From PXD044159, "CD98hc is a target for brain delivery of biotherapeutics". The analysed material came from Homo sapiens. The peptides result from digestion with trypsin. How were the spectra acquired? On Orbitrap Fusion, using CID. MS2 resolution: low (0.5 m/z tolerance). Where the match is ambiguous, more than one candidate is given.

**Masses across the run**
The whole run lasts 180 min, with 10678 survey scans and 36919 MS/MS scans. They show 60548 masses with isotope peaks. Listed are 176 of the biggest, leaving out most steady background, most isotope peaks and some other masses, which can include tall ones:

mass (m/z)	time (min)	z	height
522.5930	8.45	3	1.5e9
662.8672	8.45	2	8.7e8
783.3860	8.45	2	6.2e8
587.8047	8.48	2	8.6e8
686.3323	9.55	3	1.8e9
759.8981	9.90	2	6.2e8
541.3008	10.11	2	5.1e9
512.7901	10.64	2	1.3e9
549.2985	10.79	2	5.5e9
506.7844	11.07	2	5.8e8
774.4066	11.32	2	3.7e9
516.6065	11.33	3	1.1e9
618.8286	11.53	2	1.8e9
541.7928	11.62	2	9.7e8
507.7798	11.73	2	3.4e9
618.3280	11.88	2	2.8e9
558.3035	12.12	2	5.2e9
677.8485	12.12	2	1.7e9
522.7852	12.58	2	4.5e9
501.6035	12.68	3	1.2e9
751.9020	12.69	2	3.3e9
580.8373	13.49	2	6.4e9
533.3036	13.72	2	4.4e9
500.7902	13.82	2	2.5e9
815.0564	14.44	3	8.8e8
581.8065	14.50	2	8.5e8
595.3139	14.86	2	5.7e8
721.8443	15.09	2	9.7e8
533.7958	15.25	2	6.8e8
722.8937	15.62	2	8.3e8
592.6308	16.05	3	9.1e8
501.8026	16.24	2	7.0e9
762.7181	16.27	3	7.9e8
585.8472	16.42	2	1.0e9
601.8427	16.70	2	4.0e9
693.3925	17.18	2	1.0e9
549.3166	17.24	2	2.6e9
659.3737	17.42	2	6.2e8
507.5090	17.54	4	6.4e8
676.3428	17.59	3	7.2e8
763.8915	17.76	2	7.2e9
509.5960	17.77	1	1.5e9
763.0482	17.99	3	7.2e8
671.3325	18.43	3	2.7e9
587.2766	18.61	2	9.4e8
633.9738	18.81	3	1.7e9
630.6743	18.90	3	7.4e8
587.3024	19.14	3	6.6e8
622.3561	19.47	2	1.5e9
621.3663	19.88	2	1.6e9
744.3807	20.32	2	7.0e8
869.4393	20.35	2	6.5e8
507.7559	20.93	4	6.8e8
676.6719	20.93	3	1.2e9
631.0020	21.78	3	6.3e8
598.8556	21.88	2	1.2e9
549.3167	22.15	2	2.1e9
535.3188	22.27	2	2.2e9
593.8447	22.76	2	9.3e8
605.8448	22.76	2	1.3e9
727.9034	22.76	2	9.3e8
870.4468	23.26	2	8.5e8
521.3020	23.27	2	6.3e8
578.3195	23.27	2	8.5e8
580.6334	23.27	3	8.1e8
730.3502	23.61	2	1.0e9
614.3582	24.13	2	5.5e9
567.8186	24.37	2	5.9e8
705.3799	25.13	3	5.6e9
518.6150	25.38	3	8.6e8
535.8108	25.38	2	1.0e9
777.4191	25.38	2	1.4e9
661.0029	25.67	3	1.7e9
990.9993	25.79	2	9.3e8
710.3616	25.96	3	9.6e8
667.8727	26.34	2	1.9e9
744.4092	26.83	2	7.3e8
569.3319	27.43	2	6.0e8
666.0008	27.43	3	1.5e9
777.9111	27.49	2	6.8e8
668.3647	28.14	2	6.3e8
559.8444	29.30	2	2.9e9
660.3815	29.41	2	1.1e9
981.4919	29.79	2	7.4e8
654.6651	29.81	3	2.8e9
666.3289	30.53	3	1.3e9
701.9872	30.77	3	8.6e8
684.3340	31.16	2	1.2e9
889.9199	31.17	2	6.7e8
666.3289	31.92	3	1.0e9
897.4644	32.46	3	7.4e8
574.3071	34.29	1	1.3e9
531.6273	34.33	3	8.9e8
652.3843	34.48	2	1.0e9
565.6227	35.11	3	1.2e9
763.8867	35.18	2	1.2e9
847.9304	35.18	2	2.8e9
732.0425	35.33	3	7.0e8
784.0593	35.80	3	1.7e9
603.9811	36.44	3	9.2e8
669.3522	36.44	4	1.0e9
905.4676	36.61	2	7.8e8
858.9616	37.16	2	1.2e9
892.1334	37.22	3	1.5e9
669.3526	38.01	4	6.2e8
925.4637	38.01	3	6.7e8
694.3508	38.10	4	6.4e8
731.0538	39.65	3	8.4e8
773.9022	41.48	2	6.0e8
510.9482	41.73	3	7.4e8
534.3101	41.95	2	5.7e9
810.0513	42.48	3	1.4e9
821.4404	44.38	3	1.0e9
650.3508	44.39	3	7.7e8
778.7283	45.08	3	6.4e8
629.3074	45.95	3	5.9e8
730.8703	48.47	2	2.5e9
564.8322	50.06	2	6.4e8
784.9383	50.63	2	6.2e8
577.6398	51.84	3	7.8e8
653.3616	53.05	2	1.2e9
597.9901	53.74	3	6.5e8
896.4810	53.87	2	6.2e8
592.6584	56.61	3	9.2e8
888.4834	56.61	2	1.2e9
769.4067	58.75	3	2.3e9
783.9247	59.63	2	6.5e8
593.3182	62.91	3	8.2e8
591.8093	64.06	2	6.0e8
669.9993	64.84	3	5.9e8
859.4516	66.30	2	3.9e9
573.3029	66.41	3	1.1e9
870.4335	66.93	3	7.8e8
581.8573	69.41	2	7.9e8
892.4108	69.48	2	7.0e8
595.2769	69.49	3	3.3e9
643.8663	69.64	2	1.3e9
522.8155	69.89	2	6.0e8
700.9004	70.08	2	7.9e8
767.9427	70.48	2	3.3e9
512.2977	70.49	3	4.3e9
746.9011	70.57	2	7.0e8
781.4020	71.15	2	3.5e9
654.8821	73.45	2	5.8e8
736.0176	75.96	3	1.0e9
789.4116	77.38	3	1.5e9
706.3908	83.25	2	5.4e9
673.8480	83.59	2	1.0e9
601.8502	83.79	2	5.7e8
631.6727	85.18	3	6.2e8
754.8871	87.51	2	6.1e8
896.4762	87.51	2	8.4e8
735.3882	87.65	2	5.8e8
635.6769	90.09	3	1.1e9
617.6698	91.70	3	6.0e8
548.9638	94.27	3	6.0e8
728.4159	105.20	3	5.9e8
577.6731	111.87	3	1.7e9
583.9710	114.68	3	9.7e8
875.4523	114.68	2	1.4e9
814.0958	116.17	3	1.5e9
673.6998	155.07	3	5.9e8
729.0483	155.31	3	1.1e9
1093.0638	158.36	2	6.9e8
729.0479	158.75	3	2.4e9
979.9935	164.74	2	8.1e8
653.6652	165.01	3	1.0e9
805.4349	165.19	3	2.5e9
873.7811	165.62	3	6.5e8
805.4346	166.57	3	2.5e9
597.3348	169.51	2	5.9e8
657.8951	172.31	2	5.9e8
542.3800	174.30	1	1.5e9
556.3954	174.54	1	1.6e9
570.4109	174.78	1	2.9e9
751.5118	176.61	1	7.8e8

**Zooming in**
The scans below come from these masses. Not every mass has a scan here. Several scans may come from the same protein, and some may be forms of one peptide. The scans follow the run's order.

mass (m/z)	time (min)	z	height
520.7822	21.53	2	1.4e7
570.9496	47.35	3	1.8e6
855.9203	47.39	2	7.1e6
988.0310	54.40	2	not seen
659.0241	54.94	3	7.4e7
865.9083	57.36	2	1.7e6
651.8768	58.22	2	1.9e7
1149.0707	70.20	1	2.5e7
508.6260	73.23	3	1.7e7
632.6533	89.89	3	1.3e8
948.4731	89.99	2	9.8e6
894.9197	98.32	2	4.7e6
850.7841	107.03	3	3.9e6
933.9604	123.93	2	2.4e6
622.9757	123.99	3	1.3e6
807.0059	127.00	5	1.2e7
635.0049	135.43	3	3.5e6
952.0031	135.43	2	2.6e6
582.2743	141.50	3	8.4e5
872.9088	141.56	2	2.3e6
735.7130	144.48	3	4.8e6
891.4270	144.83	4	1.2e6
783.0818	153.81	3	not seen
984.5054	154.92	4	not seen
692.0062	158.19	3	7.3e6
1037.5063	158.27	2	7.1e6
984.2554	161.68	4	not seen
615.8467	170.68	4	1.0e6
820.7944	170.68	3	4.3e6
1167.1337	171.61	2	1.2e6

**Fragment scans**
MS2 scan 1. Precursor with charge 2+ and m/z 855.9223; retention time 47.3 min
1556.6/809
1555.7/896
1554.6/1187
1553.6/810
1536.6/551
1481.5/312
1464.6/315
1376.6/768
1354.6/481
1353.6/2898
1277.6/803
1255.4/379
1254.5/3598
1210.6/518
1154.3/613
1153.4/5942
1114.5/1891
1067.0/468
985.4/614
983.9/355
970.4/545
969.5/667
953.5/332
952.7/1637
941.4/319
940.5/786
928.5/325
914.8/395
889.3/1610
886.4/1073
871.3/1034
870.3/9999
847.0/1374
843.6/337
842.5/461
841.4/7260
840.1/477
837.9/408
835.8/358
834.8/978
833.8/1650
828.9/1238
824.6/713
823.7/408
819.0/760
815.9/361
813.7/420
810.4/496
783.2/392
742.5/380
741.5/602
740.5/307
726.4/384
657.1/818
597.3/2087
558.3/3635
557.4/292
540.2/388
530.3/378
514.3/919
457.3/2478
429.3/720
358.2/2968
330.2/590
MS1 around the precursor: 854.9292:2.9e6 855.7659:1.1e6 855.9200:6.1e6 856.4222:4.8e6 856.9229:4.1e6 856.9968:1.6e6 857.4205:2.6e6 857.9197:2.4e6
Peaks accounted for: 597.3 -> y(4), 870.3 -> y(7) +SGE, 1153.4 -> y(10) +PAD, 1254.5 -> y(11) +T, 1353.6 -> y(12) +V, 358.2 -> b(1) +[TMT6plex]-Q, 457.3 -> b(2) +V, 558.3 -> b(3) +T, 841.4 -> b(6) +PAD, 928.5 -> b(7) +S, 1114.5 -> b(9) +GE, 1277.6 -> b(10) +Y, 1376.6 -> b(11) +V, 1536.6 -> b(12) +C[Carbamidomethyl], 540.2 -> b(3)-H2O, 330.2 -> a(1), 429.3 -> a(2), 530.3 -> a(3), 847.0 -> precursor-H2O++, 842.5 -> b(6) isotope, 871.3 -> y(7) isotope, 1154.3 -> y(10) isotope, 1255.4 -> y(11) isotope, 1354.6 -> y(12) isotope
Candidate: [TMT6plex]-QVTPADSGEYVC[Carbamidomethyl]R
Match confidence: 99%
Source protein: Basement membrane-specific heparan sulfate proteoglycan core protein (HSPG2, P98160)

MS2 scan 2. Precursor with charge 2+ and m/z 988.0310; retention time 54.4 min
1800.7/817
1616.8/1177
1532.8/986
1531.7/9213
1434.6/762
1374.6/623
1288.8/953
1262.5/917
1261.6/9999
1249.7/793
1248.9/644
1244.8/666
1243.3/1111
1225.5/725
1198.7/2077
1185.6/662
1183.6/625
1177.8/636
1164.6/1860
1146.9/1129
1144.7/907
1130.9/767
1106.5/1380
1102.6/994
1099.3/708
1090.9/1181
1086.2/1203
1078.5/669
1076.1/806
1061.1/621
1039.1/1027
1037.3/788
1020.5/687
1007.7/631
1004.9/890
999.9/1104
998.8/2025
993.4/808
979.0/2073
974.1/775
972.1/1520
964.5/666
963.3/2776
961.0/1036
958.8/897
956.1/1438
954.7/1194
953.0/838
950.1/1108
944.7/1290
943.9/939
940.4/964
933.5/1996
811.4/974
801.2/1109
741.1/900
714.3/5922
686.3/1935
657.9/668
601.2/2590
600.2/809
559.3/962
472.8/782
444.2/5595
Peaks accounted for: 444.2 -> y(4), 559.3 -> y(5) +D, 1164.6 -> y(11), 1261.6 -> y(12) +P, 1374.6 -> y(13) +L, 1616.8 -> y(16) +GGQ, 601.2 -> b(4), 714.3 -> b(5) +L, 811.4 -> b(6) +P, 1102.6 -> b(9) +PGH, 1288.8 -> b(11) +SV, 1531.7 -> b(13) +QD, 1800.7 -> b(16) +GVL, 993.4 -> y(9)-NH3, 686.3 -> a(5), 979.0 -> precursor-H2O++, 1262.5 -> y(12) isotope, 1532.8 -> b(13) isotope
Candidate: [TMT6plex]-EGGQLPPGHSVQDGVLR
Match confidence: 99%
Source protein: Basement membrane-specific heparan sulfate proteoglycan core protein (HSPG2, P98160)

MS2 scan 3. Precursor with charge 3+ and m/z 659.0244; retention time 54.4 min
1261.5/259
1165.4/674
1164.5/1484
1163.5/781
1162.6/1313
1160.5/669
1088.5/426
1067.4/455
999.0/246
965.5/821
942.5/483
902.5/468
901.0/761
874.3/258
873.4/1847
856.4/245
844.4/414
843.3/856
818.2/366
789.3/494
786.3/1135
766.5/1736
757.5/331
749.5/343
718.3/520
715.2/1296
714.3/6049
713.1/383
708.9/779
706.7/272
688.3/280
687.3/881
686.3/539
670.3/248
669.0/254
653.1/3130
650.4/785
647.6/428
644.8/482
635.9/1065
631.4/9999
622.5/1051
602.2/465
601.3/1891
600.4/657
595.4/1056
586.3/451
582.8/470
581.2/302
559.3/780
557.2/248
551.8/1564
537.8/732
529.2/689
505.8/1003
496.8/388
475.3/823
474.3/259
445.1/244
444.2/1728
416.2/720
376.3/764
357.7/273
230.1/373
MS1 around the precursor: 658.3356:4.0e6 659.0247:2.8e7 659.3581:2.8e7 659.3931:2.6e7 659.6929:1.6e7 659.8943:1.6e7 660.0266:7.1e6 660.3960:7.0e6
The same neutral mass as scan 2, at another charge and at about the same time. The peaks in common include scan 2's b(4), b(5), y(4), y(5), y(11) and y(12).
Peaks accounted for: 444.2 -> y(4), 559.3 -> y(5) +D, 687.3 -> y(6) +Q, 786.3 -> y(7) +V, 873.4 -> y(8) +S, 505.8 -> y(9)++ +H, 1067.4 -> y(10) +G, 1164.5 -> y(11) +P, 582.8 -> y(11)++, 1261.5 -> y(12) +P, 631.4 -> y(12)++, 416.2 -> b(2) +[TMT6plex]-EG, 601.3 -> b(4) +GQ, 714.3 -> b(5) +L, 965.5 -> b(8) +PPG, 551.8 -> b(9)++ +H, 595.4 -> b(10)++ +S, 644.8 -> b(11)++ +V, 708.9 -> b(12)++ +Q, 766.5 -> b(13)++ +D, 901.0 -> b(16)++ +GVL, 670.3 -> y(6)-NH3, 856.4 -> y(8)-NH3, 622.5 -> y(12)-H2O++, 586.3 -> b(10)-H2O++, 635.9 -> b(11)-H2O++, 653.1 -> precursor-H2O+++, 602.2 -> b(4) isotope, 688.3 -> y(6) isotope, 715.2 -> b(5) isotope, 874.3 -> y(8) isotope, 1165.4 -> y(11) isotope
Candidate: [TMT6plex]-EGGQLPPGHSVQDGVLR
Match confidence: 99%
Source protein: Basement membrane-specific heparan sulfate proteoglycan core protein (HSPG2, P98160)

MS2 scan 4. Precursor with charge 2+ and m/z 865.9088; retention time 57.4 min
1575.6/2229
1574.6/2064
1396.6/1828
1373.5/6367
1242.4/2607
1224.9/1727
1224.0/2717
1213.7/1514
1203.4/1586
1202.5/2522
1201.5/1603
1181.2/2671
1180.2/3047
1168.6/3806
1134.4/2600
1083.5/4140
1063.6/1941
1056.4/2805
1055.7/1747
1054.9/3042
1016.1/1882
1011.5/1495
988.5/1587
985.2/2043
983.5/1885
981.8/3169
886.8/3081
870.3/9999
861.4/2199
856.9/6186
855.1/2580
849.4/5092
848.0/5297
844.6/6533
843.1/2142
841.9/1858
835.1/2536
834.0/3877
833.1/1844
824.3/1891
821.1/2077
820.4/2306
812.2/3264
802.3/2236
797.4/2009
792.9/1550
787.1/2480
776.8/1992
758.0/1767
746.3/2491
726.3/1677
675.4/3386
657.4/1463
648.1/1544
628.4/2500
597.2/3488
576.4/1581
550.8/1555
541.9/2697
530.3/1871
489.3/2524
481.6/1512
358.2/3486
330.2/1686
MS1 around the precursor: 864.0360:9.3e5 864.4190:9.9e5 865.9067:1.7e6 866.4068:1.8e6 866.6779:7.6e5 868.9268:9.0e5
Peaks accounted for: 597.2 -> y(4), 726.3 -> y(5) +E, 870.3 -> y(7) +SG, 1056.4 -> y(9) +AD, 1242.4 -> y(11) +SV, 1373.5 -> y(12) +M, 358.2 -> b(1) +[TMT6plex]-Q, 489.3 -> b(2) +M, 576.4 -> b(3) +S, 675.4 -> b(4) +V, 746.3 -> b(5) +A, 861.4 -> b(6) +D, 1134.4 -> b(9) +SGE, 1396.6 -> b(11) +YV, 657.4 -> b(4)-H2O, 988.5 -> b(8)-NH3, 330.2 -> a(1), 856.9 -> precursor-H2O++
Candidate: [TMT6plex]-QMSVADSGEYVC[Carbamidomethyl]R
Match confidence: 99%
Source protein: Basement membrane-specific heparan sulfate proteoglycan core protein (HSPG2, P98160)

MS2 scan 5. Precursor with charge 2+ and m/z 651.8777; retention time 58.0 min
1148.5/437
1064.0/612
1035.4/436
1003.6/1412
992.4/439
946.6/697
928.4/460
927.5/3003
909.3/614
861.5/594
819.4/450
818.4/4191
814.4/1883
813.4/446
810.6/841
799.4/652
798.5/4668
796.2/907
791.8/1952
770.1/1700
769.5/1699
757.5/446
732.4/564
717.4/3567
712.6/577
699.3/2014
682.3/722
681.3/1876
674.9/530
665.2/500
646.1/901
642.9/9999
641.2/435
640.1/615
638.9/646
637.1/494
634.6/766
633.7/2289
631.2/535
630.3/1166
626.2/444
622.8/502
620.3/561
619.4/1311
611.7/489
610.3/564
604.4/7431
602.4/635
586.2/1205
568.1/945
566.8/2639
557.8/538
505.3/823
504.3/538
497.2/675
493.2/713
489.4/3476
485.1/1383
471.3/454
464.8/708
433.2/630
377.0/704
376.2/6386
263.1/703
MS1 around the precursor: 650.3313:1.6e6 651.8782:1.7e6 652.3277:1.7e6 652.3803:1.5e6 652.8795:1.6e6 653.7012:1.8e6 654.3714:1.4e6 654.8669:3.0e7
Peaks accounted for: 376.2 -> y(1) +K[TMT6plex], 489.4 -> y(2) +L, 604.4 -> y(3) +D, 717.4 -> y(4) +L, 818.4 -> y(5) +T, 946.6 -> y(6) +Q, 1003.6 -> y(7) +G, 566.8 -> y(8)++ +E, 602.4 -> y(9)++ +A, 485.1 -> b(5), 586.2 -> b(6) +T, 699.3 -> b(7) +L, 814.4 -> b(8) +D, 927.5 -> b(9) +L, 471.3 -> y(2)-H2O, 681.3 -> b(7)-H2O, 909.3 -> b(9)-H2O, 642.9 -> precursor-H2O++, 819.4 -> y(5) isotope, 928.4 -> b(9) isotope
Candidate: VAEGQTLDLK[TMT6plex]
Match confidence: 99%
Source protein: Basement membrane-specific heparan sulfate proteoglycan core protein (HSPG2, P98160)

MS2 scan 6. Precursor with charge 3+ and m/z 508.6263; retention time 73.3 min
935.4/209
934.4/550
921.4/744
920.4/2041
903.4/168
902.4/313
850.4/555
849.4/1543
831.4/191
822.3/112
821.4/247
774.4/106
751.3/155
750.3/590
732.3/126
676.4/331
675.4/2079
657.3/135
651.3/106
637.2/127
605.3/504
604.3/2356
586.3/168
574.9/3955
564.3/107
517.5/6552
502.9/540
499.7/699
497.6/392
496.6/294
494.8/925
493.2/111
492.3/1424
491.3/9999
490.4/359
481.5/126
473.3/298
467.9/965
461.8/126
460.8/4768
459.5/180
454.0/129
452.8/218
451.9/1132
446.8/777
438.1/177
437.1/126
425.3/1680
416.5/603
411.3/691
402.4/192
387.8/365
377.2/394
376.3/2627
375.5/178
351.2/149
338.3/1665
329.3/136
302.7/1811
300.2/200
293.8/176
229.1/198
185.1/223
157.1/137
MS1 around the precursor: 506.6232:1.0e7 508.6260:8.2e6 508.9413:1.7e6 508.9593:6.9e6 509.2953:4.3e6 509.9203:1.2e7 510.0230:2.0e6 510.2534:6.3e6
Peaks accounted for: 376.3 -> y(1) +K[TMT6plex], 491.3 -> y(2) +D, 604.3 -> y(3) +L, 302.7 -> y(3)++, 675.4 -> y(4) +A, 338.3 -> y(4)++, 774.4 -> y(5) +V, 387.8 -> y(5)++, 637.2 -> b(5), 750.3 -> b(6) +L, 849.4 -> b(7) +V, 425.3 -> b(7)++, 920.4 -> b(8) +A, 460.8 -> b(8)++, 517.5 -> b(9)++ +L, 574.9 -> b(10)++ +D, 473.3 -> y(2)-H2O, 902.4 -> b(8)-H2O, 451.9 -> b(8)-H2O++, 377.2 -> y(1) isotope, 492.3 -> y(2) isotope, 605.3 -> y(3) isotope, 676.4 -> y(4) isotope, 751.3 -> b(6) isotope, 850.4 -> b(7) isotope, 921.4 -> b(8) isotope
Candidate: ELHEQLVALDK[TMT6plex]
Match confidence: 99%
Source protein: Carnitine O-palmitoyltransferase 2, mitochondrial (CPT2, P23786)

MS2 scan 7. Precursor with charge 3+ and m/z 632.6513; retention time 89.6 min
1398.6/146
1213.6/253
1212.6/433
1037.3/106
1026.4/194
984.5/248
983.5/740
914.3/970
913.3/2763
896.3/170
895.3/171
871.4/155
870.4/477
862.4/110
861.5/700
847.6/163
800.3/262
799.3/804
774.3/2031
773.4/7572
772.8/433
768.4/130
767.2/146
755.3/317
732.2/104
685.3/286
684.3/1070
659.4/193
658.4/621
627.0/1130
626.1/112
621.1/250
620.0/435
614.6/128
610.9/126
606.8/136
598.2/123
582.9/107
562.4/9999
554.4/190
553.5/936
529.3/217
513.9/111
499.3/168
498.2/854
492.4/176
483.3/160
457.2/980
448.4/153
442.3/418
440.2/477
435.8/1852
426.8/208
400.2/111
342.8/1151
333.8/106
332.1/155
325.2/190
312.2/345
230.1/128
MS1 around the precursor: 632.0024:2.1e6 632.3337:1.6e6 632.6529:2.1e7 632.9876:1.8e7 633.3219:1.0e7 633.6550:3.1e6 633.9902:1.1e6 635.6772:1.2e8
Peaks accounted for: 312.2 -> y(2) +HR, 498.2 -> y(3) +W, 684.3 -> y(5) +GE, 799.3 -> y(6) +D, 913.3 -> y(7) +N, 457.2 -> y(7)++, 1026.4 -> y(8) +I, 562.4 -> y(9)++ +P, 620.0 -> y(10)++ +D, 442.3 -> b(2) +[TMT6plex]-LV, 529.3 -> b(3) +S, 658.4 -> b(4) +E, 773.4 -> b(5) +D, 870.4 -> b(6) +P, 435.8 -> b(6)++, 983.5 -> b(7) +I, 1212.6 -> b(9) +ND, 1398.6 -> b(11) +GE, 861.5 -> b(13)++ +WH, 553.5 -> y(9)-H2O++, 755.3 -> b(5)-H2O, 342.8 -> y(5)++ or y(8)+++, 499.3 -> y(3) isotope, 659.4 -> b(4) isotope, 685.3 -> y(5) isotope, 774.3 -> b(5) isotope, 800.3 -> y(6) isotope, 871.4 -> b(6) isotope, 914.3 -> y(7) isotope, 984.5 -> b(7) isotope, 1213.6 -> b(9) isotope
Candidate: [TMT6plex]-LVSEDPINDGEWHR
Match confidence: 99%
Source protein: Basement membrane-specific heparan sulfate proteoglycan core protein (HSPG2, P98160)

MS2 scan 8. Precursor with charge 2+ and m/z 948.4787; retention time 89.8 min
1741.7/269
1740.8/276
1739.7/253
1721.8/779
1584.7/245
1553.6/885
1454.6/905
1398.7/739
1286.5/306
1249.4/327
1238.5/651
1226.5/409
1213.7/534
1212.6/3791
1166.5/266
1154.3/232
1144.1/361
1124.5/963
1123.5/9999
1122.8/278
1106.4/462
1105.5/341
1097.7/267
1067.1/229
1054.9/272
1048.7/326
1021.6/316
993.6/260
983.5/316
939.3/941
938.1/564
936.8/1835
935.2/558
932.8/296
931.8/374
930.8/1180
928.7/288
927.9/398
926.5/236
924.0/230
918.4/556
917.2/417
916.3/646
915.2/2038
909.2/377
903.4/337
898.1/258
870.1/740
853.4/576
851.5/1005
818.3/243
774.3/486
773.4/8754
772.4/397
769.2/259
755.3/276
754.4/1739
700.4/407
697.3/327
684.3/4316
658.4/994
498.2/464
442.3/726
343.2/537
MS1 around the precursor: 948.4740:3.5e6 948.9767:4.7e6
Same neutral mass as scan 7, at another charge and at about the same time. Shared peaks include scan 7's b(2), b(4), b(5), b(7), b(9), b(11), y(3) and y(5).
Peaks accounted for: 498.2 -> y(3) +WHR, 684.3 -> y(5) +GE, 1123.5 -> y(9), 1238.5 -> y(10) +D, 1454.6 -> y(12) +SE, 1553.6 -> y(13) +V, 343.2 -> b(1) +[TMT6plex]-L, 442.3 -> b(2) +V, 658.4 -> b(4) +SE, 773.4 -> b(5) +D, 983.5 -> b(7) +PI, 1097.7 -> b(8) +N, 1212.6 -> b(9) +D, 1398.7 -> b(11) +GE, 1584.7 -> b(12) +W, 1721.8 -> b(13) +H, 1105.5 -> y(9)-H2O, 1106.4 -> y(9)-NH3, 939.3 -> precursor-H2O++, 774.3 -> b(5) isotope, 1124.5 -> y(9) isotope, 1213.7 -> b(9) isotope
Candidate: [TMT6plex]-LVSEDPINDGEWHR
Match confidence: 99%
Source protein: Basement membrane-specific heparan sulfate proteoglycan core protein (HSPG2, P98160)

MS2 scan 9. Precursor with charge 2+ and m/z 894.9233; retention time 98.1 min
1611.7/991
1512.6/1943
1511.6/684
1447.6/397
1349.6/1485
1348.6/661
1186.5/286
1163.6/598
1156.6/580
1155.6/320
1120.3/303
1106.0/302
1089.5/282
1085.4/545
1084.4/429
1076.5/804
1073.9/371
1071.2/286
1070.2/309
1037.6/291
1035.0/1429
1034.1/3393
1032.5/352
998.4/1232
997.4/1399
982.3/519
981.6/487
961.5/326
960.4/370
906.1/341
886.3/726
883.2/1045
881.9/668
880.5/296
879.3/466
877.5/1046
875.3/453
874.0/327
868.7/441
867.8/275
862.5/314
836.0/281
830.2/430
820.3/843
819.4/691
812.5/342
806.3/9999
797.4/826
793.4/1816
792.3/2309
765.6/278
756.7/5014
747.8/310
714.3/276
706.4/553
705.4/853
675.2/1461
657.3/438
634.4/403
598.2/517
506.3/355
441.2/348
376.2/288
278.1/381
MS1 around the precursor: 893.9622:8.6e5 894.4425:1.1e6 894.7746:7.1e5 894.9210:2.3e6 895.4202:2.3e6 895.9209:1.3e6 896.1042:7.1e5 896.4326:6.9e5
Peaks accounted for: 278.1 -> y(2) +VC[Carbamidomethyl], 441.2 -> y(3) +Y, 714.3 -> y(6) +SGE, 997.4 -> y(9) +PAD, 1084.4 -> y(10) +S, 506.3 -> b(2) +[TMT6plex]-LY, 634.4 -> b(3) +Q, 705.4 -> b(4) +A, 792.3 -> b(5) +S, 960.4 -> b(7) +PA, 1348.6 -> b(11), 1511.6 -> b(12) +Y
Candidate: [TMT6plex]-LYQASPADSGEYVC[Carbamidomethyl]
Match confidence: 90%
Source protein: Basement membrane-specific heparan sulfate proteoglycan core protein (HSPG2, P98160)

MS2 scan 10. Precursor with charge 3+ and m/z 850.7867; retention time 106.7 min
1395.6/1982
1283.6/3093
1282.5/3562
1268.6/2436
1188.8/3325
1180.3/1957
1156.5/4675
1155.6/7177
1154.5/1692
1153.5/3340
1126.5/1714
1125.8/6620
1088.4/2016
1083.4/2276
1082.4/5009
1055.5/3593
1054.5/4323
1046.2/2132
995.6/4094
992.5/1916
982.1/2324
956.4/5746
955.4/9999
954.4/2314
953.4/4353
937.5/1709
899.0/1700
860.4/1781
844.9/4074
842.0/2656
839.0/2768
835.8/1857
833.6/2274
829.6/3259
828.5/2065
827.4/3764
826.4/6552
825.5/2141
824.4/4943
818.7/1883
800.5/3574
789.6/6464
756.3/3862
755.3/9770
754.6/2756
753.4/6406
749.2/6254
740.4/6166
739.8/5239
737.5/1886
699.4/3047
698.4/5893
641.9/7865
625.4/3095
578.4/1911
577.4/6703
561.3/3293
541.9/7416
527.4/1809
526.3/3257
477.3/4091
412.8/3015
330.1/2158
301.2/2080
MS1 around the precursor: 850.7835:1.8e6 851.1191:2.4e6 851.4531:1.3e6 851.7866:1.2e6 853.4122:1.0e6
Peaks accounted for: 561.3 -> y(5), 755.3 -> y(7) +GH, 826.4 -> y(8) +A, 955.4 -> y(9) +E, 1054.5 -> y(10) +V, 1155.6 -> y(11) +T, 1268.6 -> y(12) +L, 1125.8 -> y(21)++, 301.2 -> b(1) +[TMT6plex]-A, 526.3 -> b(3) +PQ, 625.4 -> b(4) +V, 753.4 -> b(5) +Q, 824.4 -> b(6) +A, 953.4 -> b(7) +E, 1082.4 -> b(8) +E, 1153.5 -> b(9) +A, 1282.5 -> b(10) +E, 1395.6 -> b(11) +L, 749.2 -> b(12)++ +T, 995.6 -> b(17)++, 1046.2 -> b(18)++ +T, 1188.8 -> b(21)++ +ATL, 937.5 -> y(9)-H2O, 698.4 -> y(6) or b(11)++, 844.9 -> precursor-H2O+++, 754.6 -> b(5) isotope, 756.3 -> y(7) isotope, 825.5 -> b(6) isotope, 827.4 -> y(8) isotope, 954.4 -> b(7) isotope, 956.4 -> y(9) isotope, 1055.5 -> y(10) isotope, 1083.4 -> b(8) isotope, 1154.5 -> b(9) isotope, 1156.5 -> y(11) isotope, 1283.6 -> b(10) isotope
Candidate: [TMT6plex]-APQVQAEEAELTVEAGHTATLR
Match confidence: 99%
Source protein: Basement membrane-specific heparan sulfate proteoglycan core protein (HSPG2, P98160)

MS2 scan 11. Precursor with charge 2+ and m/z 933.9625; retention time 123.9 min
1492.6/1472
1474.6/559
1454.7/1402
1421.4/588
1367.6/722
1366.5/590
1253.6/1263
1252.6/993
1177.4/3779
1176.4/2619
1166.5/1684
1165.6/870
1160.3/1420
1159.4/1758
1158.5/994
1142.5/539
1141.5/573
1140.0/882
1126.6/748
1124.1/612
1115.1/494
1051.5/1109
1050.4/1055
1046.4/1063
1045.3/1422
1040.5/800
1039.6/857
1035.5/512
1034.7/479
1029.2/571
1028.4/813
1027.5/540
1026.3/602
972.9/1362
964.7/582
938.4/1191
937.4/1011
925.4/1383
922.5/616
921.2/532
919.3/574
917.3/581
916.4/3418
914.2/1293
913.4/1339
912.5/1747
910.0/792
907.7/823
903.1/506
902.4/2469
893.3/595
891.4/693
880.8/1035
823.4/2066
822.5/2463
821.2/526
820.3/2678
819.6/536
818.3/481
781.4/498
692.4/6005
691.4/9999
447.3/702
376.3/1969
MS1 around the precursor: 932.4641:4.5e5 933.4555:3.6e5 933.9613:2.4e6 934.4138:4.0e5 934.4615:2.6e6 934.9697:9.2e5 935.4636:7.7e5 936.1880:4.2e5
Peaks accounted for: 376.3 -> y(1) +K[TMT6plex], 447.3 -> y(2) +A, 691.4 -> y(4) +PF, 822.5 -> y(5) +M, 937.4 -> y(6) +D, 1165.6 -> y(8) +DL, 1252.6 -> y(9) +S, 820.3 -> y(13)++, 1045.3 -> b(10), 1176.4 -> b(11) +M, 1028.4 -> b(10)-NH3, 1158.5 -> b(11)-H2O, 1159.4 -> b(11)-NH3, 1474.6 -> b(14)-NH3, 902.4 -> a(9), 1029.2 -> b(10)-NH3 isotope, 1046.4 -> b(10) isotope, 1160.3 -> b(11)-NH3 isotope
Candidate: DLGQSNSDLDMPFAK[TMT6plex]
Match confidence: 99%
Source protein: Liprin-beta-1 (PPFIBP1, Q86W92)

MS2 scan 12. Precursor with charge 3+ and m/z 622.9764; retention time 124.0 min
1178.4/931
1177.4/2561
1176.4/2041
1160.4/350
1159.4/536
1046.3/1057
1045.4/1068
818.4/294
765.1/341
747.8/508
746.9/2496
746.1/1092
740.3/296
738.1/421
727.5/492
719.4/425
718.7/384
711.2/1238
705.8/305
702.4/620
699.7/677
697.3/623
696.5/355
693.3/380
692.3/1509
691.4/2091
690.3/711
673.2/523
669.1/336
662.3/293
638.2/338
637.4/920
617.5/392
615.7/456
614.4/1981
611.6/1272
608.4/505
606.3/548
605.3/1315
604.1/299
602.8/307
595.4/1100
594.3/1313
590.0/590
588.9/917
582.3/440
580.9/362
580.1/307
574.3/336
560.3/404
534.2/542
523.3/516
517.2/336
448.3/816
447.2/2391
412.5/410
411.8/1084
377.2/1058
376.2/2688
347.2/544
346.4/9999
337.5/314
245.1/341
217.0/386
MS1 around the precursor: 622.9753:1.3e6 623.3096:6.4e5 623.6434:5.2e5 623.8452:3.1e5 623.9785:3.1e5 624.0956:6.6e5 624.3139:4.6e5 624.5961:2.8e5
The same neutral mass as scan 11, in a different charge state and at about the same time. Recurring here: that scan's b(10), b(11), y(1), y(2) and y(4).
Peaks accounted for: 376.2 -> y(1) +K[TMT6plex], 447.2 -> y(2) +A, 594.3 -> y(3) +F, 691.4 -> y(4) +P, 346.4 -> y(4)++, 411.8 -> y(5)++ +M, 727.5 -> y(11)++, 1045.4 -> b(10), 523.3 -> b(10)++, 1176.4 -> b(11) +M, 588.9 -> b(11)++, 637.4 -> b(12)++ +P, 711.2 -> b(13)++ +F, 746.1 -> b(14)++ +A, 1159.4 -> b(11)-NH3, 448.3 -> y(2) isotope, 1160.4 -> b(11)-NH3 isotope
Candidate: DLGQSNSDLDMPFAK[TMT6plex]
Match confidence: 99%
Source protein: Liprin-beta-1 (PPFIBP1, Q86W92)

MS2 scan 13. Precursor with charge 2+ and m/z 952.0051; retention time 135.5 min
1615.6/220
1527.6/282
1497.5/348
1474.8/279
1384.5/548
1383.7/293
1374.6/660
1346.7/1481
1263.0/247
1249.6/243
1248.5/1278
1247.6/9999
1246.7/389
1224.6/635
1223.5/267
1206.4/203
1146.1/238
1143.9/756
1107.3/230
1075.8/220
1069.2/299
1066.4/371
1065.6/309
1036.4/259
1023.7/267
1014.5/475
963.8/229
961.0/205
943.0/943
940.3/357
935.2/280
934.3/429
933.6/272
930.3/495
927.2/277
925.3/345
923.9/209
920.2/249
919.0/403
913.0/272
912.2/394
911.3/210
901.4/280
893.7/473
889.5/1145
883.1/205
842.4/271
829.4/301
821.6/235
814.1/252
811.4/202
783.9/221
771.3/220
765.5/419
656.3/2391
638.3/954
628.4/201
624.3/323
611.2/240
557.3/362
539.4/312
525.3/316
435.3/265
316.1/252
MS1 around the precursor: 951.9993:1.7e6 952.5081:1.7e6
Peaks accounted for: 889.5 -> y(6), 1247.6 -> y(9) +PNF, 624.3 -> y(9)++, 1346.7 -> y(10) +V, 1474.8 -> y(11) +Q, 316.1 -> b(3) +SLD, 557.3 -> b(5) +IQ, 656.3 -> b(6) +V, 1014.5 -> b(9) +PNF, 1527.6 -> b(14), 539.4 -> b(5)-H2O, 638.3 -> b(6)-H2O, 628.4 -> a(6), 943.0 -> precursor-H2O++, 1248.5 -> y(9) isotope
Candidate: SLDIQVPNFPADETK[TMT6plex]
Match confidence: 99%
Source protein: Glutamine--tRNA ligase (QARS1, P47897)

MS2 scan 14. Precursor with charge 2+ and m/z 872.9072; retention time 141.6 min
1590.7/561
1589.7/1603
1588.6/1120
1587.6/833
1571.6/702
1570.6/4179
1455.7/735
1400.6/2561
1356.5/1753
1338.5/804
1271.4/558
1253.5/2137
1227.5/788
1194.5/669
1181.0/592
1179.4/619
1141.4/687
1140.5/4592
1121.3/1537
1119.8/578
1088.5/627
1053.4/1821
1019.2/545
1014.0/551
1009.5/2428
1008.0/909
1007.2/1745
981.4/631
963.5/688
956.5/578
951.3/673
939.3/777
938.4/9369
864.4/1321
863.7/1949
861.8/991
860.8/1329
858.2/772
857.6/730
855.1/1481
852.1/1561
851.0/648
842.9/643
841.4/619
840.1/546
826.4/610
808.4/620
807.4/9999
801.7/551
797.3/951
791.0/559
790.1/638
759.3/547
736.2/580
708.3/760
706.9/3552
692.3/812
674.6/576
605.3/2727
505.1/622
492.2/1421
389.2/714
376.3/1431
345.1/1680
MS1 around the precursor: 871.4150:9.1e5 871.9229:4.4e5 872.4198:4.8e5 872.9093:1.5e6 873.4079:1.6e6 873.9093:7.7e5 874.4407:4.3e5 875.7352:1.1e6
Peaks accounted for: 389.2 -> y(3) +VDR, 736.2 -> y(6) +MSE, 938.4 -> y(8) +MA, 1053.4 -> y(9) +D, 1140.5 -> y(10) +S, 1253.5 -> y(11) +L, 1400.6 -> y(12) +F, 345.1 -> b(1) +[TMT6plex]-D, 492.2 -> b(2) +F, 692.3 -> b(4) +LS, 1009.5 -> b(7) +DMA, 1227.5 -> b(9) +MS, 1356.5 -> b(10) +E, 1455.7 -> b(11) +V, 1570.6 -> b(12) +D, 1338.5 -> b(10)-H2O, 981.4 -> a(7), 605.3 -> y(5) or b(3), 807.4 -> b(5) or y(7), 863.7 -> precursor-H2O++, 939.3 -> y(8) isotope, 1141.4 -> y(10) isotope, 1571.6 -> b(12) isotope
Candidate: [TMT6plex]-DFLSDMAMSEVDR
Match confidence: 99%
Source protein: Ras/Rap GTPase-activating protein SynGAP (SYNGAP1, Q96PV0)

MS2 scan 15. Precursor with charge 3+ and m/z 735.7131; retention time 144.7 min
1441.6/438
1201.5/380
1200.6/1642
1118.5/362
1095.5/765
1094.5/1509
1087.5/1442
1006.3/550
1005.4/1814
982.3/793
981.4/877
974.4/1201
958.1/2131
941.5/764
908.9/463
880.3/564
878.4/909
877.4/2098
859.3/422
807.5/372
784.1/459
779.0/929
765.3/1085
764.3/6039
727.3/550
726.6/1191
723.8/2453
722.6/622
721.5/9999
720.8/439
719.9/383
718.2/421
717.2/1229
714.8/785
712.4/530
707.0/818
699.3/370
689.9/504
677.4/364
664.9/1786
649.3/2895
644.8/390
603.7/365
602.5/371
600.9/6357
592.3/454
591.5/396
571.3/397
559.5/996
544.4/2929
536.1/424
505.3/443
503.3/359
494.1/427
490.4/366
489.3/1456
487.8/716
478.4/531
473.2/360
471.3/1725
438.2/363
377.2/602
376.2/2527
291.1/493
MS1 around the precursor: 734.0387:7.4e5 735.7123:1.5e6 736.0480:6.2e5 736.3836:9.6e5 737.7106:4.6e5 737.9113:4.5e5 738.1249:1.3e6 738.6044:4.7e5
Peaks accounted for: 376.2 -> y(1) +K[TMT6plex], 505.3 -> y(2) +E, 664.9 -> y(10)++, 721.5 -> y(11)++ +I, 779.0 -> y(12)++ +D, 489.3 -> b(2) +[TMT6plex]-C[Carbamidomethyl]V, 649.3 -> b(3) +C[Carbamidomethyl], 764.3 -> b(4) +D, 877.4 -> b(5) +I, 974.4 -> b(6) +P, 712.4 -> y(11)-H2O++, 471.3 -> b(2)-H2O, 377.2 -> y(1) isotope, 490.4 -> b(2) isotope, 765.3 -> b(4) isotope, 878.4 -> b(5) isotope
Candidate: [TMT6plex]-C[Carbamidomethyl]VC[Carbamidomethyl]DIPTPLQTADEK[TMT6plex]
Match confidence: 98%
Source protein: Gametogenetin-binding protein 2 (GGNBP2, Q9H3C7)

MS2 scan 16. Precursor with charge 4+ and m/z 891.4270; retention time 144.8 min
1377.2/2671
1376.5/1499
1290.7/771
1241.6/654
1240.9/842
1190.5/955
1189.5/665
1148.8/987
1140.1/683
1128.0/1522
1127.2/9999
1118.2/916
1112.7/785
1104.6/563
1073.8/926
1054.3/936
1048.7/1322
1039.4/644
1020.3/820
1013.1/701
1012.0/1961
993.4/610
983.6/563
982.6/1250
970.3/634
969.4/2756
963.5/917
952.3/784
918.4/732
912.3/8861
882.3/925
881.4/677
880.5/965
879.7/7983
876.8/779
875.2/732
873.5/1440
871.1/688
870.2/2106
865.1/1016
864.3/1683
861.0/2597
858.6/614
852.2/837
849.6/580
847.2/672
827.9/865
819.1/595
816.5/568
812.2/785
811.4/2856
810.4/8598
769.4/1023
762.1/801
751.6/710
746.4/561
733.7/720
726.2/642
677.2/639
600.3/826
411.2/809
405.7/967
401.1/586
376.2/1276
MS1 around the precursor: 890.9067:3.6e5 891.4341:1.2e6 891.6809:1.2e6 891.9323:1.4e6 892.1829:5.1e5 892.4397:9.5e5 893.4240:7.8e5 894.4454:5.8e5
Peaks accounted for: 401.1 -> y(3) +PER, 600.3 -> y(5) +AQ, 810.4 -> y(7) +PL, 982.6 -> y(9) +TA, 1048.7 -> y(19)++, 952.3 -> y(27)+++, 769.4 -> b(13)++, 969.4 -> b(16)++ +DER, 1127.2 -> b(19)++ +PAF, 1240.9 -> b(21)++ +PM, 1290.7 -> b(22)++ +V, 1118.2 -> b(19)-H2O++, 811.4 -> y(7) isotope, 983.6 -> y(9) isotope
Candidate: [TMT6plex]-AYEDTADDGGELADERPAFPMVTAPLAQPER selected as M+1
Match confidence: 40%
Source protein: Splicing regulator ARVCF (ARVCF, O00192), if the peptide is right

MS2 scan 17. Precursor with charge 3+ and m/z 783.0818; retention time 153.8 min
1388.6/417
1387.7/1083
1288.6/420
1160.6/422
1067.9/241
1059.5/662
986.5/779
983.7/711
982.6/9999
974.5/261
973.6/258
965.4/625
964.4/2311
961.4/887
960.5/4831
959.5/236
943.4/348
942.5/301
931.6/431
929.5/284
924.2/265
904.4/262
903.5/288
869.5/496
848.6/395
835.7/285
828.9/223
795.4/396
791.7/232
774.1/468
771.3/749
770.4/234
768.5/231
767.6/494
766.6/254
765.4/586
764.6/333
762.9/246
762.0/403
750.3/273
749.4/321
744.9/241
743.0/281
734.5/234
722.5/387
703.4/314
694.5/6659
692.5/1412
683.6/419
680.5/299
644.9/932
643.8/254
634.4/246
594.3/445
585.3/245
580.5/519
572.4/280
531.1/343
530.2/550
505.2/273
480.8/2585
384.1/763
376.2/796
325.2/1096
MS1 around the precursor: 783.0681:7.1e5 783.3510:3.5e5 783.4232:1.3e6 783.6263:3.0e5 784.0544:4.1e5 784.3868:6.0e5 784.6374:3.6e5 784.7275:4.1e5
Peaks accounted for: 376.2 -> y(1) +K[TMT6plex], 505.2 -> y(2) +E, 634.4 -> y(3) +E, 749.4 -> y(4) +D, 960.5 -> y(6) +PN, 480.8 -> y(6)++, 1059.5 -> y(7) +V, 594.3 -> y(8)++ +Q, 643.8 -> y(9)++ +V, 692.5 -> y(10)++ +P, 964.4 -> b(6), 1160.6 -> b(8) +PV, 1288.6 -> b(9) +Q, 644.9 -> b(9)++, 1387.7 -> b(10) +V, 694.5 -> b(10)++, 743.0 -> b(11)++ +P, 986.5 -> b(15)++, 942.5 -> y(6)-H2O, 943.4 -> y(6)-NH3, 961.4 -> y(6) isotope, 965.4 -> b(6) isotope, 1388.6 -> b(10) isotope
Candidate: [TMT6plex]-VEVEFMPVQVPNDEEK[TMT6plex]
Match confidence: 99%
Source protein: Lysophosphatidylcholine acyltransferase 2 (LPCAT2, Q7L5N7)

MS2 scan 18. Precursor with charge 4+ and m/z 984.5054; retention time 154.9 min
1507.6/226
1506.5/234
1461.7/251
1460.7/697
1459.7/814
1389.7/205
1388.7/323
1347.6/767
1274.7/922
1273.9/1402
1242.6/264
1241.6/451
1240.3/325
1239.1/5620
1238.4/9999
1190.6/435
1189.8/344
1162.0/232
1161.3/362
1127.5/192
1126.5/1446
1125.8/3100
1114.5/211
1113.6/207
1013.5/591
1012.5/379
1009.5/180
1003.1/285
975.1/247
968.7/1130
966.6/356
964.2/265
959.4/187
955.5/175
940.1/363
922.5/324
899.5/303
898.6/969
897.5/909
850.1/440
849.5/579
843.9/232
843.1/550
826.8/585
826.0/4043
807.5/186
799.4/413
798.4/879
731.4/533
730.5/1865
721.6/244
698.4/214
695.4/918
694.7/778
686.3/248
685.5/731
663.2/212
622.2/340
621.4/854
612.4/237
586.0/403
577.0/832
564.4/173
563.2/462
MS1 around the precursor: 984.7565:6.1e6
Peaks accounted for: 698.4 -> y(6), 955.5 -> y(9) +EAG, 1125.8 -> y(21)++, 1189.8 -> y(23)++ +GA, 1238.4 -> y(24)++ +P, 826.0 -> y(24)+++, 1273.9 -> y(25)++ +A, 898.6 -> y(26)+++ +M[Oxidation], 685.5 -> b(4), 798.4 -> b(5) +I, 897.5 -> b(6) +V, 1012.5 -> b(7) +D, 1113.6 -> b(8) +T, 1241.6 -> b(10) +GA, 621.4 -> b(10)++, 1388.7 -> b(11) +M[Oxidation], 1459.7 -> b(12) +A, 730.5 -> b(12)++, 686.3 -> b(4) isotope, 1242.6 -> b(10) isotope, 1389.7 -> b(11) isotope, 1460.7 -> b(12) isotope
Candidate: [TMT6plex]-QVEVIVDTGAM[Oxidation]APGAPQVQAEEAELTVEAGHTATLR selected as M+1
Match confidence: 50%
Competing matches: [TMT6plex]-QVEVIVDTGAM[Oxidation]APGAPQVQ[Deamidated]AEEAELTVEAGHTATLR (confidence 30%)
The 1 Da shift has two readings: isotope or deamidation.
Source protein: Basement membrane-specific heparan sulfate proteoglycan core protein (HSPG2, P98160)

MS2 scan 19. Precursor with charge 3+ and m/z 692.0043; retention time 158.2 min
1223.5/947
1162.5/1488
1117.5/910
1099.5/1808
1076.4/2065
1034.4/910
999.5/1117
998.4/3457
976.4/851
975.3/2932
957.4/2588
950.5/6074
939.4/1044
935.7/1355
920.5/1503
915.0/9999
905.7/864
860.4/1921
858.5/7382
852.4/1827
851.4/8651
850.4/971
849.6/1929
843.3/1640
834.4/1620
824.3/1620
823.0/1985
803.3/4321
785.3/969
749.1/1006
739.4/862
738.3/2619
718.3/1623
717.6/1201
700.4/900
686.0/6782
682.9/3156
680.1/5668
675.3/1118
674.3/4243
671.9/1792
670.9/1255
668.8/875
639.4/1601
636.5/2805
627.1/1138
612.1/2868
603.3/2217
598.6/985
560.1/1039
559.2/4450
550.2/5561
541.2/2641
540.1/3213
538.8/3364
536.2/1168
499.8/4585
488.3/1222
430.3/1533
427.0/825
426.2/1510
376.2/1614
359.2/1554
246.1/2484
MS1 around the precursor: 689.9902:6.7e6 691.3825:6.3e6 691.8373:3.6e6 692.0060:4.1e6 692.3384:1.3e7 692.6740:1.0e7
Peaks accounted for: 246.1 -> y(2) +AR, 430.3 -> y(4) +AL, 559.2 -> y(5) +E, 674.3 -> y(6) +D, 803.3 -> y(7) +E, 860.4 -> y(8) +G, 975.3 -> y(9) +D, 488.3 -> y(9)++, 1076.4 -> y(10) +T, 538.8 -> y(10)++, 1223.5 -> y(11) +F, 612.1 -> y(11)++, 668.8 -> y(12)++ +I, 738.3 -> b(4), 851.4 -> b(5) +I, 998.4 -> b(6) +F, 499.8 -> b(6)++, 1099.5 -> b(7) +T, 636.5 -> b(9)++ +DG, 823.0 -> b(12)++ +EDE, 915.0 -> b(14)++ +AL, 950.5 -> b(15)++ +A, 785.3 -> y(7)-H2O, 843.3 -> y(8)-NH3, 957.4 -> y(9)-H2O, 359.2 -> y(3) or b(1), 858.5 -> y(15)++ or b(13)++, 686.0 -> precursor-H2O+++, 560.1 -> y(5) isotope, 675.3 -> y(6) isotope, 739.4 -> b(4) isotope, 852.4 -> b(5) isotope, 976.4 -> y(9) isotope, 999.5 -> b(6) isotope
Candidate: [TMT6plex]-EMTFIFTDGEDEALAR
Match confidence: 99%
Source protein: Beta-1,3-N-acetylglucosaminyltransferase lunatic fringe (LFNG, Q8NES3)

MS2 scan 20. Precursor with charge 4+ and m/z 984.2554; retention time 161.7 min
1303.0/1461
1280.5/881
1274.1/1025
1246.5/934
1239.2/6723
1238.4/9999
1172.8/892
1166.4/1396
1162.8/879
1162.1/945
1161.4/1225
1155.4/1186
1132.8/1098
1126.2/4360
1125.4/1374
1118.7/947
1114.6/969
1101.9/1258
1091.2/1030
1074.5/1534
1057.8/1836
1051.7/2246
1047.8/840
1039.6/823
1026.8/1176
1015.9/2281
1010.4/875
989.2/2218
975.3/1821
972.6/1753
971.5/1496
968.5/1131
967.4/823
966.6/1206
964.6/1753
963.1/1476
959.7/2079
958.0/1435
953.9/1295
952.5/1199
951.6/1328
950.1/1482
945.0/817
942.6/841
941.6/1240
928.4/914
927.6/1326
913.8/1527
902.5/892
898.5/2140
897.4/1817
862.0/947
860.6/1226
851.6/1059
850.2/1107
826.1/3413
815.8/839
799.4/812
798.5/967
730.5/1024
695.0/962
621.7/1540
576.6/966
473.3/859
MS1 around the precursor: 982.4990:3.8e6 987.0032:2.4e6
Peaks accounted for: 1161.4 -> y(22)++, 1238.4 -> y(24)++ +PG, 826.1 -> y(24)+++, 798.5 -> b(5), 897.4 -> b(6) +V
Candidate: [TMT6plex]-QVEVIVDTGAM[Oxidation]APGAPQVQAEEAELTVEAGHTATLR
Match confidence: 90%
Source protein: Basement membrane-specific heparan sulfate proteoglycan core protein (HSPG2, P98160)

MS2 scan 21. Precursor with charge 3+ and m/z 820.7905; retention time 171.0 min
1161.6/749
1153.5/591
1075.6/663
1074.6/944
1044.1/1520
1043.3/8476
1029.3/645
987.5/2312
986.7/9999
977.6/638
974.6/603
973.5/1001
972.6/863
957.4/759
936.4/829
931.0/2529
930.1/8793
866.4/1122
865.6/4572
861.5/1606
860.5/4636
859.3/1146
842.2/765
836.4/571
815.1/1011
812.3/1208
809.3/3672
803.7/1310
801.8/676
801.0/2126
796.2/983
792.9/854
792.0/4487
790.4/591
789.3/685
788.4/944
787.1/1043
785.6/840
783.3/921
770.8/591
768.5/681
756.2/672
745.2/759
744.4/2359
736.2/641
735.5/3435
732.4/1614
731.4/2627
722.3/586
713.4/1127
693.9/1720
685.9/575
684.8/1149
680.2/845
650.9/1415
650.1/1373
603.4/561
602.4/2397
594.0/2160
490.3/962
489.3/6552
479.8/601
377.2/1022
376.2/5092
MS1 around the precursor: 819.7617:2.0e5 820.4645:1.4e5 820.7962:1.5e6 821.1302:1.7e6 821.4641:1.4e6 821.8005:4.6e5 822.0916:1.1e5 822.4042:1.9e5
Peaks accounted for: 376.2 -> y(1) +K[TMT6plex], 489.3 -> y(2) +I, 602.4 -> y(3) +L, 731.4 -> y(4) +E, 860.5 -> y(5) +E, 973.5 -> y(6) +I, 1074.6 -> y(7) +T, 1161.6 -> y(8) +S, 479.8 -> b(6)++, 594.0 -> b(8)++ +VE, 693.9 -> b(10)++ +LS, 744.4 -> b(11)++ +T, 801.0 -> b(12)++ +I, 865.6 -> b(13)++ +E, 930.1 -> b(14)++ +E, 986.7 -> b(15)++ +L, 1043.3 -> b(16)++ +I, 713.4 -> y(4)-H2O, 812.3 -> b(5)-H2O, 684.8 -> b(10)-H2O++, 735.5 -> b(11)-H2O++, 792.0 -> b(12)-H2O++, 977.6 -> b(15)-H2O++, 815.1 -> precursor-H2O+++, 377.2 -> y(1) isotope, 490.3 -> y(2) isotope, 603.4 -> y(3) isotope, 732.4 -> y(4) isotope, 861.5 -> y(5) isotope, 974.6 -> y(6) isotope, 1075.6 -> y(7) isotope
Candidate: [TMT6plex]-ERGEEQVELSTIEELIK[TMT6plex]
Match confidence: 99%
Source protein: Phospholipid transfer protein C2CD2L (C2CD2L, O14523)

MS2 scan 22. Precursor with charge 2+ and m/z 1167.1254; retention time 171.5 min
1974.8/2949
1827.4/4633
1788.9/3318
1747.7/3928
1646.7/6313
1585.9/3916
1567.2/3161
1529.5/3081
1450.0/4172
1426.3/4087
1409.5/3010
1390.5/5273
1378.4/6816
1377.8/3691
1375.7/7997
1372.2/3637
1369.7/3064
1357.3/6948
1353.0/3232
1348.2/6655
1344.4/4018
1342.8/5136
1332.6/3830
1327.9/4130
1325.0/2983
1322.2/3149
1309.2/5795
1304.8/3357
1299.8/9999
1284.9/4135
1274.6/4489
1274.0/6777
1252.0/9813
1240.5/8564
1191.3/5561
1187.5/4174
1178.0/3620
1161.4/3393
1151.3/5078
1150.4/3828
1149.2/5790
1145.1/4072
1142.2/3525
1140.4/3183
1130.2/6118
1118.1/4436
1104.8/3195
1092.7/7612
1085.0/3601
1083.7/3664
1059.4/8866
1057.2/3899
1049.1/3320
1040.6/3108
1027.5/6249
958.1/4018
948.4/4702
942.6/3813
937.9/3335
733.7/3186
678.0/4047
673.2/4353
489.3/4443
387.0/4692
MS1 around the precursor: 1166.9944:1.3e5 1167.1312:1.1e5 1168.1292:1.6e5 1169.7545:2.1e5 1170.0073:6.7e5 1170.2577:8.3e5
Peaks accounted for: 489.3 -> y(2) +LK[TMT6plex], 1161.4 -> y(9), 1274.6 -> y(10) +I, 1375.7 -> y(11) +T, 1646.7 -> y(14) +GDV, 937.9 -> y(16)++ +DI, 1059.4 -> b(10)
Candidate: MLVDDIGDVTITNDGATILK[TMT6plex]
Match confidence: 50%
Source protein: T-complex protein 1 subunit alpha (TCP1, P17987), if the peptide is right

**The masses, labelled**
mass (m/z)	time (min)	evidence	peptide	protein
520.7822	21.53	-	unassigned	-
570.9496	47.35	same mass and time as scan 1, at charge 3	[TMT6plex]-QVTPADSGEYVC[Carbamidomethyl]R	HSPG2
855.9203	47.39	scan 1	[TMT6plex]-QVTPADSGEYVC[Carbamidomethyl]R	HSPG2
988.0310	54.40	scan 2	[TMT6plex]-EGGQLPPGHSVQDGVLR	HSPG2
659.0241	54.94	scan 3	[TMT6plex]-EGGQLPPGHSVQDGVLR	HSPG2
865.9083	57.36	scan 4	[TMT6plex]-QMSVADSGEYVC[Carbamidomethyl]R	HSPG2
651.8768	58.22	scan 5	VAEGQTLDLK[TMT6plex]	HSPG2
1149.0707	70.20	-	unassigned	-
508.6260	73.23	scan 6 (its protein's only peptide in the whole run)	ELHEQLVALDK[TMT6plex]	CPT2 (rests on one peptide)
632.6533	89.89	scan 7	[TMT6plex]-LVSEDPINDGEWHR	HSPG2
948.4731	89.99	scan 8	[TMT6plex]-LVSEDPINDGEWHR	HSPG2
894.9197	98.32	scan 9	[TMT6plex]-LYQASPADSGEYVC[Carbamidomethyl]	HSPG2
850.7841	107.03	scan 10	[TMT6plex]-APQVQAEEAELTVEAGHTATLR	HSPG2
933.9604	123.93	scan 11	DLGQSNSDLDMPFAK[TMT6plex]	PPFIBP1
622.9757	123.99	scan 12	DLGQSNSDLDMPFAK[TMT6plex]	PPFIBP1
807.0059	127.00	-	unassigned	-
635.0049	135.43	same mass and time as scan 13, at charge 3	SLDIQVPNFPADETK[TMT6plex]	QARS1
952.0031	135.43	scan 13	SLDIQVPNFPADETK[TMT6plex]	QARS1
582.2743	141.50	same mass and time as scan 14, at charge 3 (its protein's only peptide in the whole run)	[TMT6plex]-DFLSDMAMSEVDR	SYNGAP1 (rests on one peptide)
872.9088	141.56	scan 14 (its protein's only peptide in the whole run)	[TMT6plex]-DFLSDMAMSEVDR	SYNGAP1 (rests on one peptide)
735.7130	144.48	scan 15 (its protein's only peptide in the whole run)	[TMT6plex]-C[Carbamidomethyl]VC[Carbamidomethyl]DIPTPLQTADEK[TMT6plex]	GGNBP2 (rests on one peptide)
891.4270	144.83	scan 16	[TMT6plex]-AYEDTADDGGELADERPAFPMVTAPLAQPER selected as M+1 (only a guess)	ARVCF, if the peptide is right
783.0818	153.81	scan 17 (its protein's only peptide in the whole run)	[TMT6plex]-VEVEFMPVQVPNDEEK[TMT6plex]	LPCAT2 (rests on one peptide)
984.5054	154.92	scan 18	[TMT6plex]-QVEVIVDTGAM[Oxidation]APGAPQVQAEEAELTVEAGHTATLR selected as M+1 (uncertain)	HSPG2
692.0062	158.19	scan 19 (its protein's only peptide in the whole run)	[TMT6plex]-EMTFIFTDGEDEALAR	LFNG (rests on one peptide)
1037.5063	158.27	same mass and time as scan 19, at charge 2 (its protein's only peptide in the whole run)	[TMT6plex]-EMTFIFTDGEDEALAR	LFNG (rests on one peptide)
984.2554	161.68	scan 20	[TMT6plex]-QVEVIVDTGAM[Oxidation]APGAPQVQAEEAELTVEAGHTATLR	HSPG2
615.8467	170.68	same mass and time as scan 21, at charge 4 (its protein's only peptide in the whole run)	[TMT6plex]-ERGEEQVELSTIEELIK[TMT6plex]	C2CD2L (rests on one peptide)
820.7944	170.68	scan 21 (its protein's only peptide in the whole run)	[TMT6plex]-ERGEEQVELSTIEELIK[TMT6plex]	C2CD2L (rests on one peptide)
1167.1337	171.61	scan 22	MLVDDIGDVTITNDGATILK[TMT6plex] (only a guess)	TCP1, if the peptide is right

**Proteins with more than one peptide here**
- Scans 1, 2, 3, 4, 5, 7, 8, 9, 10, 18 and 20: 8 peptides of Basement membrane-specific heparan sulfate proteoglycan core protein (HSPG2, P98160). These scans cover residues 2394-2407, 2492-2504, 2685-2697, 2838-2847, 3197-3232, 3436-3452 and 4282-4295 of its 4391 residues.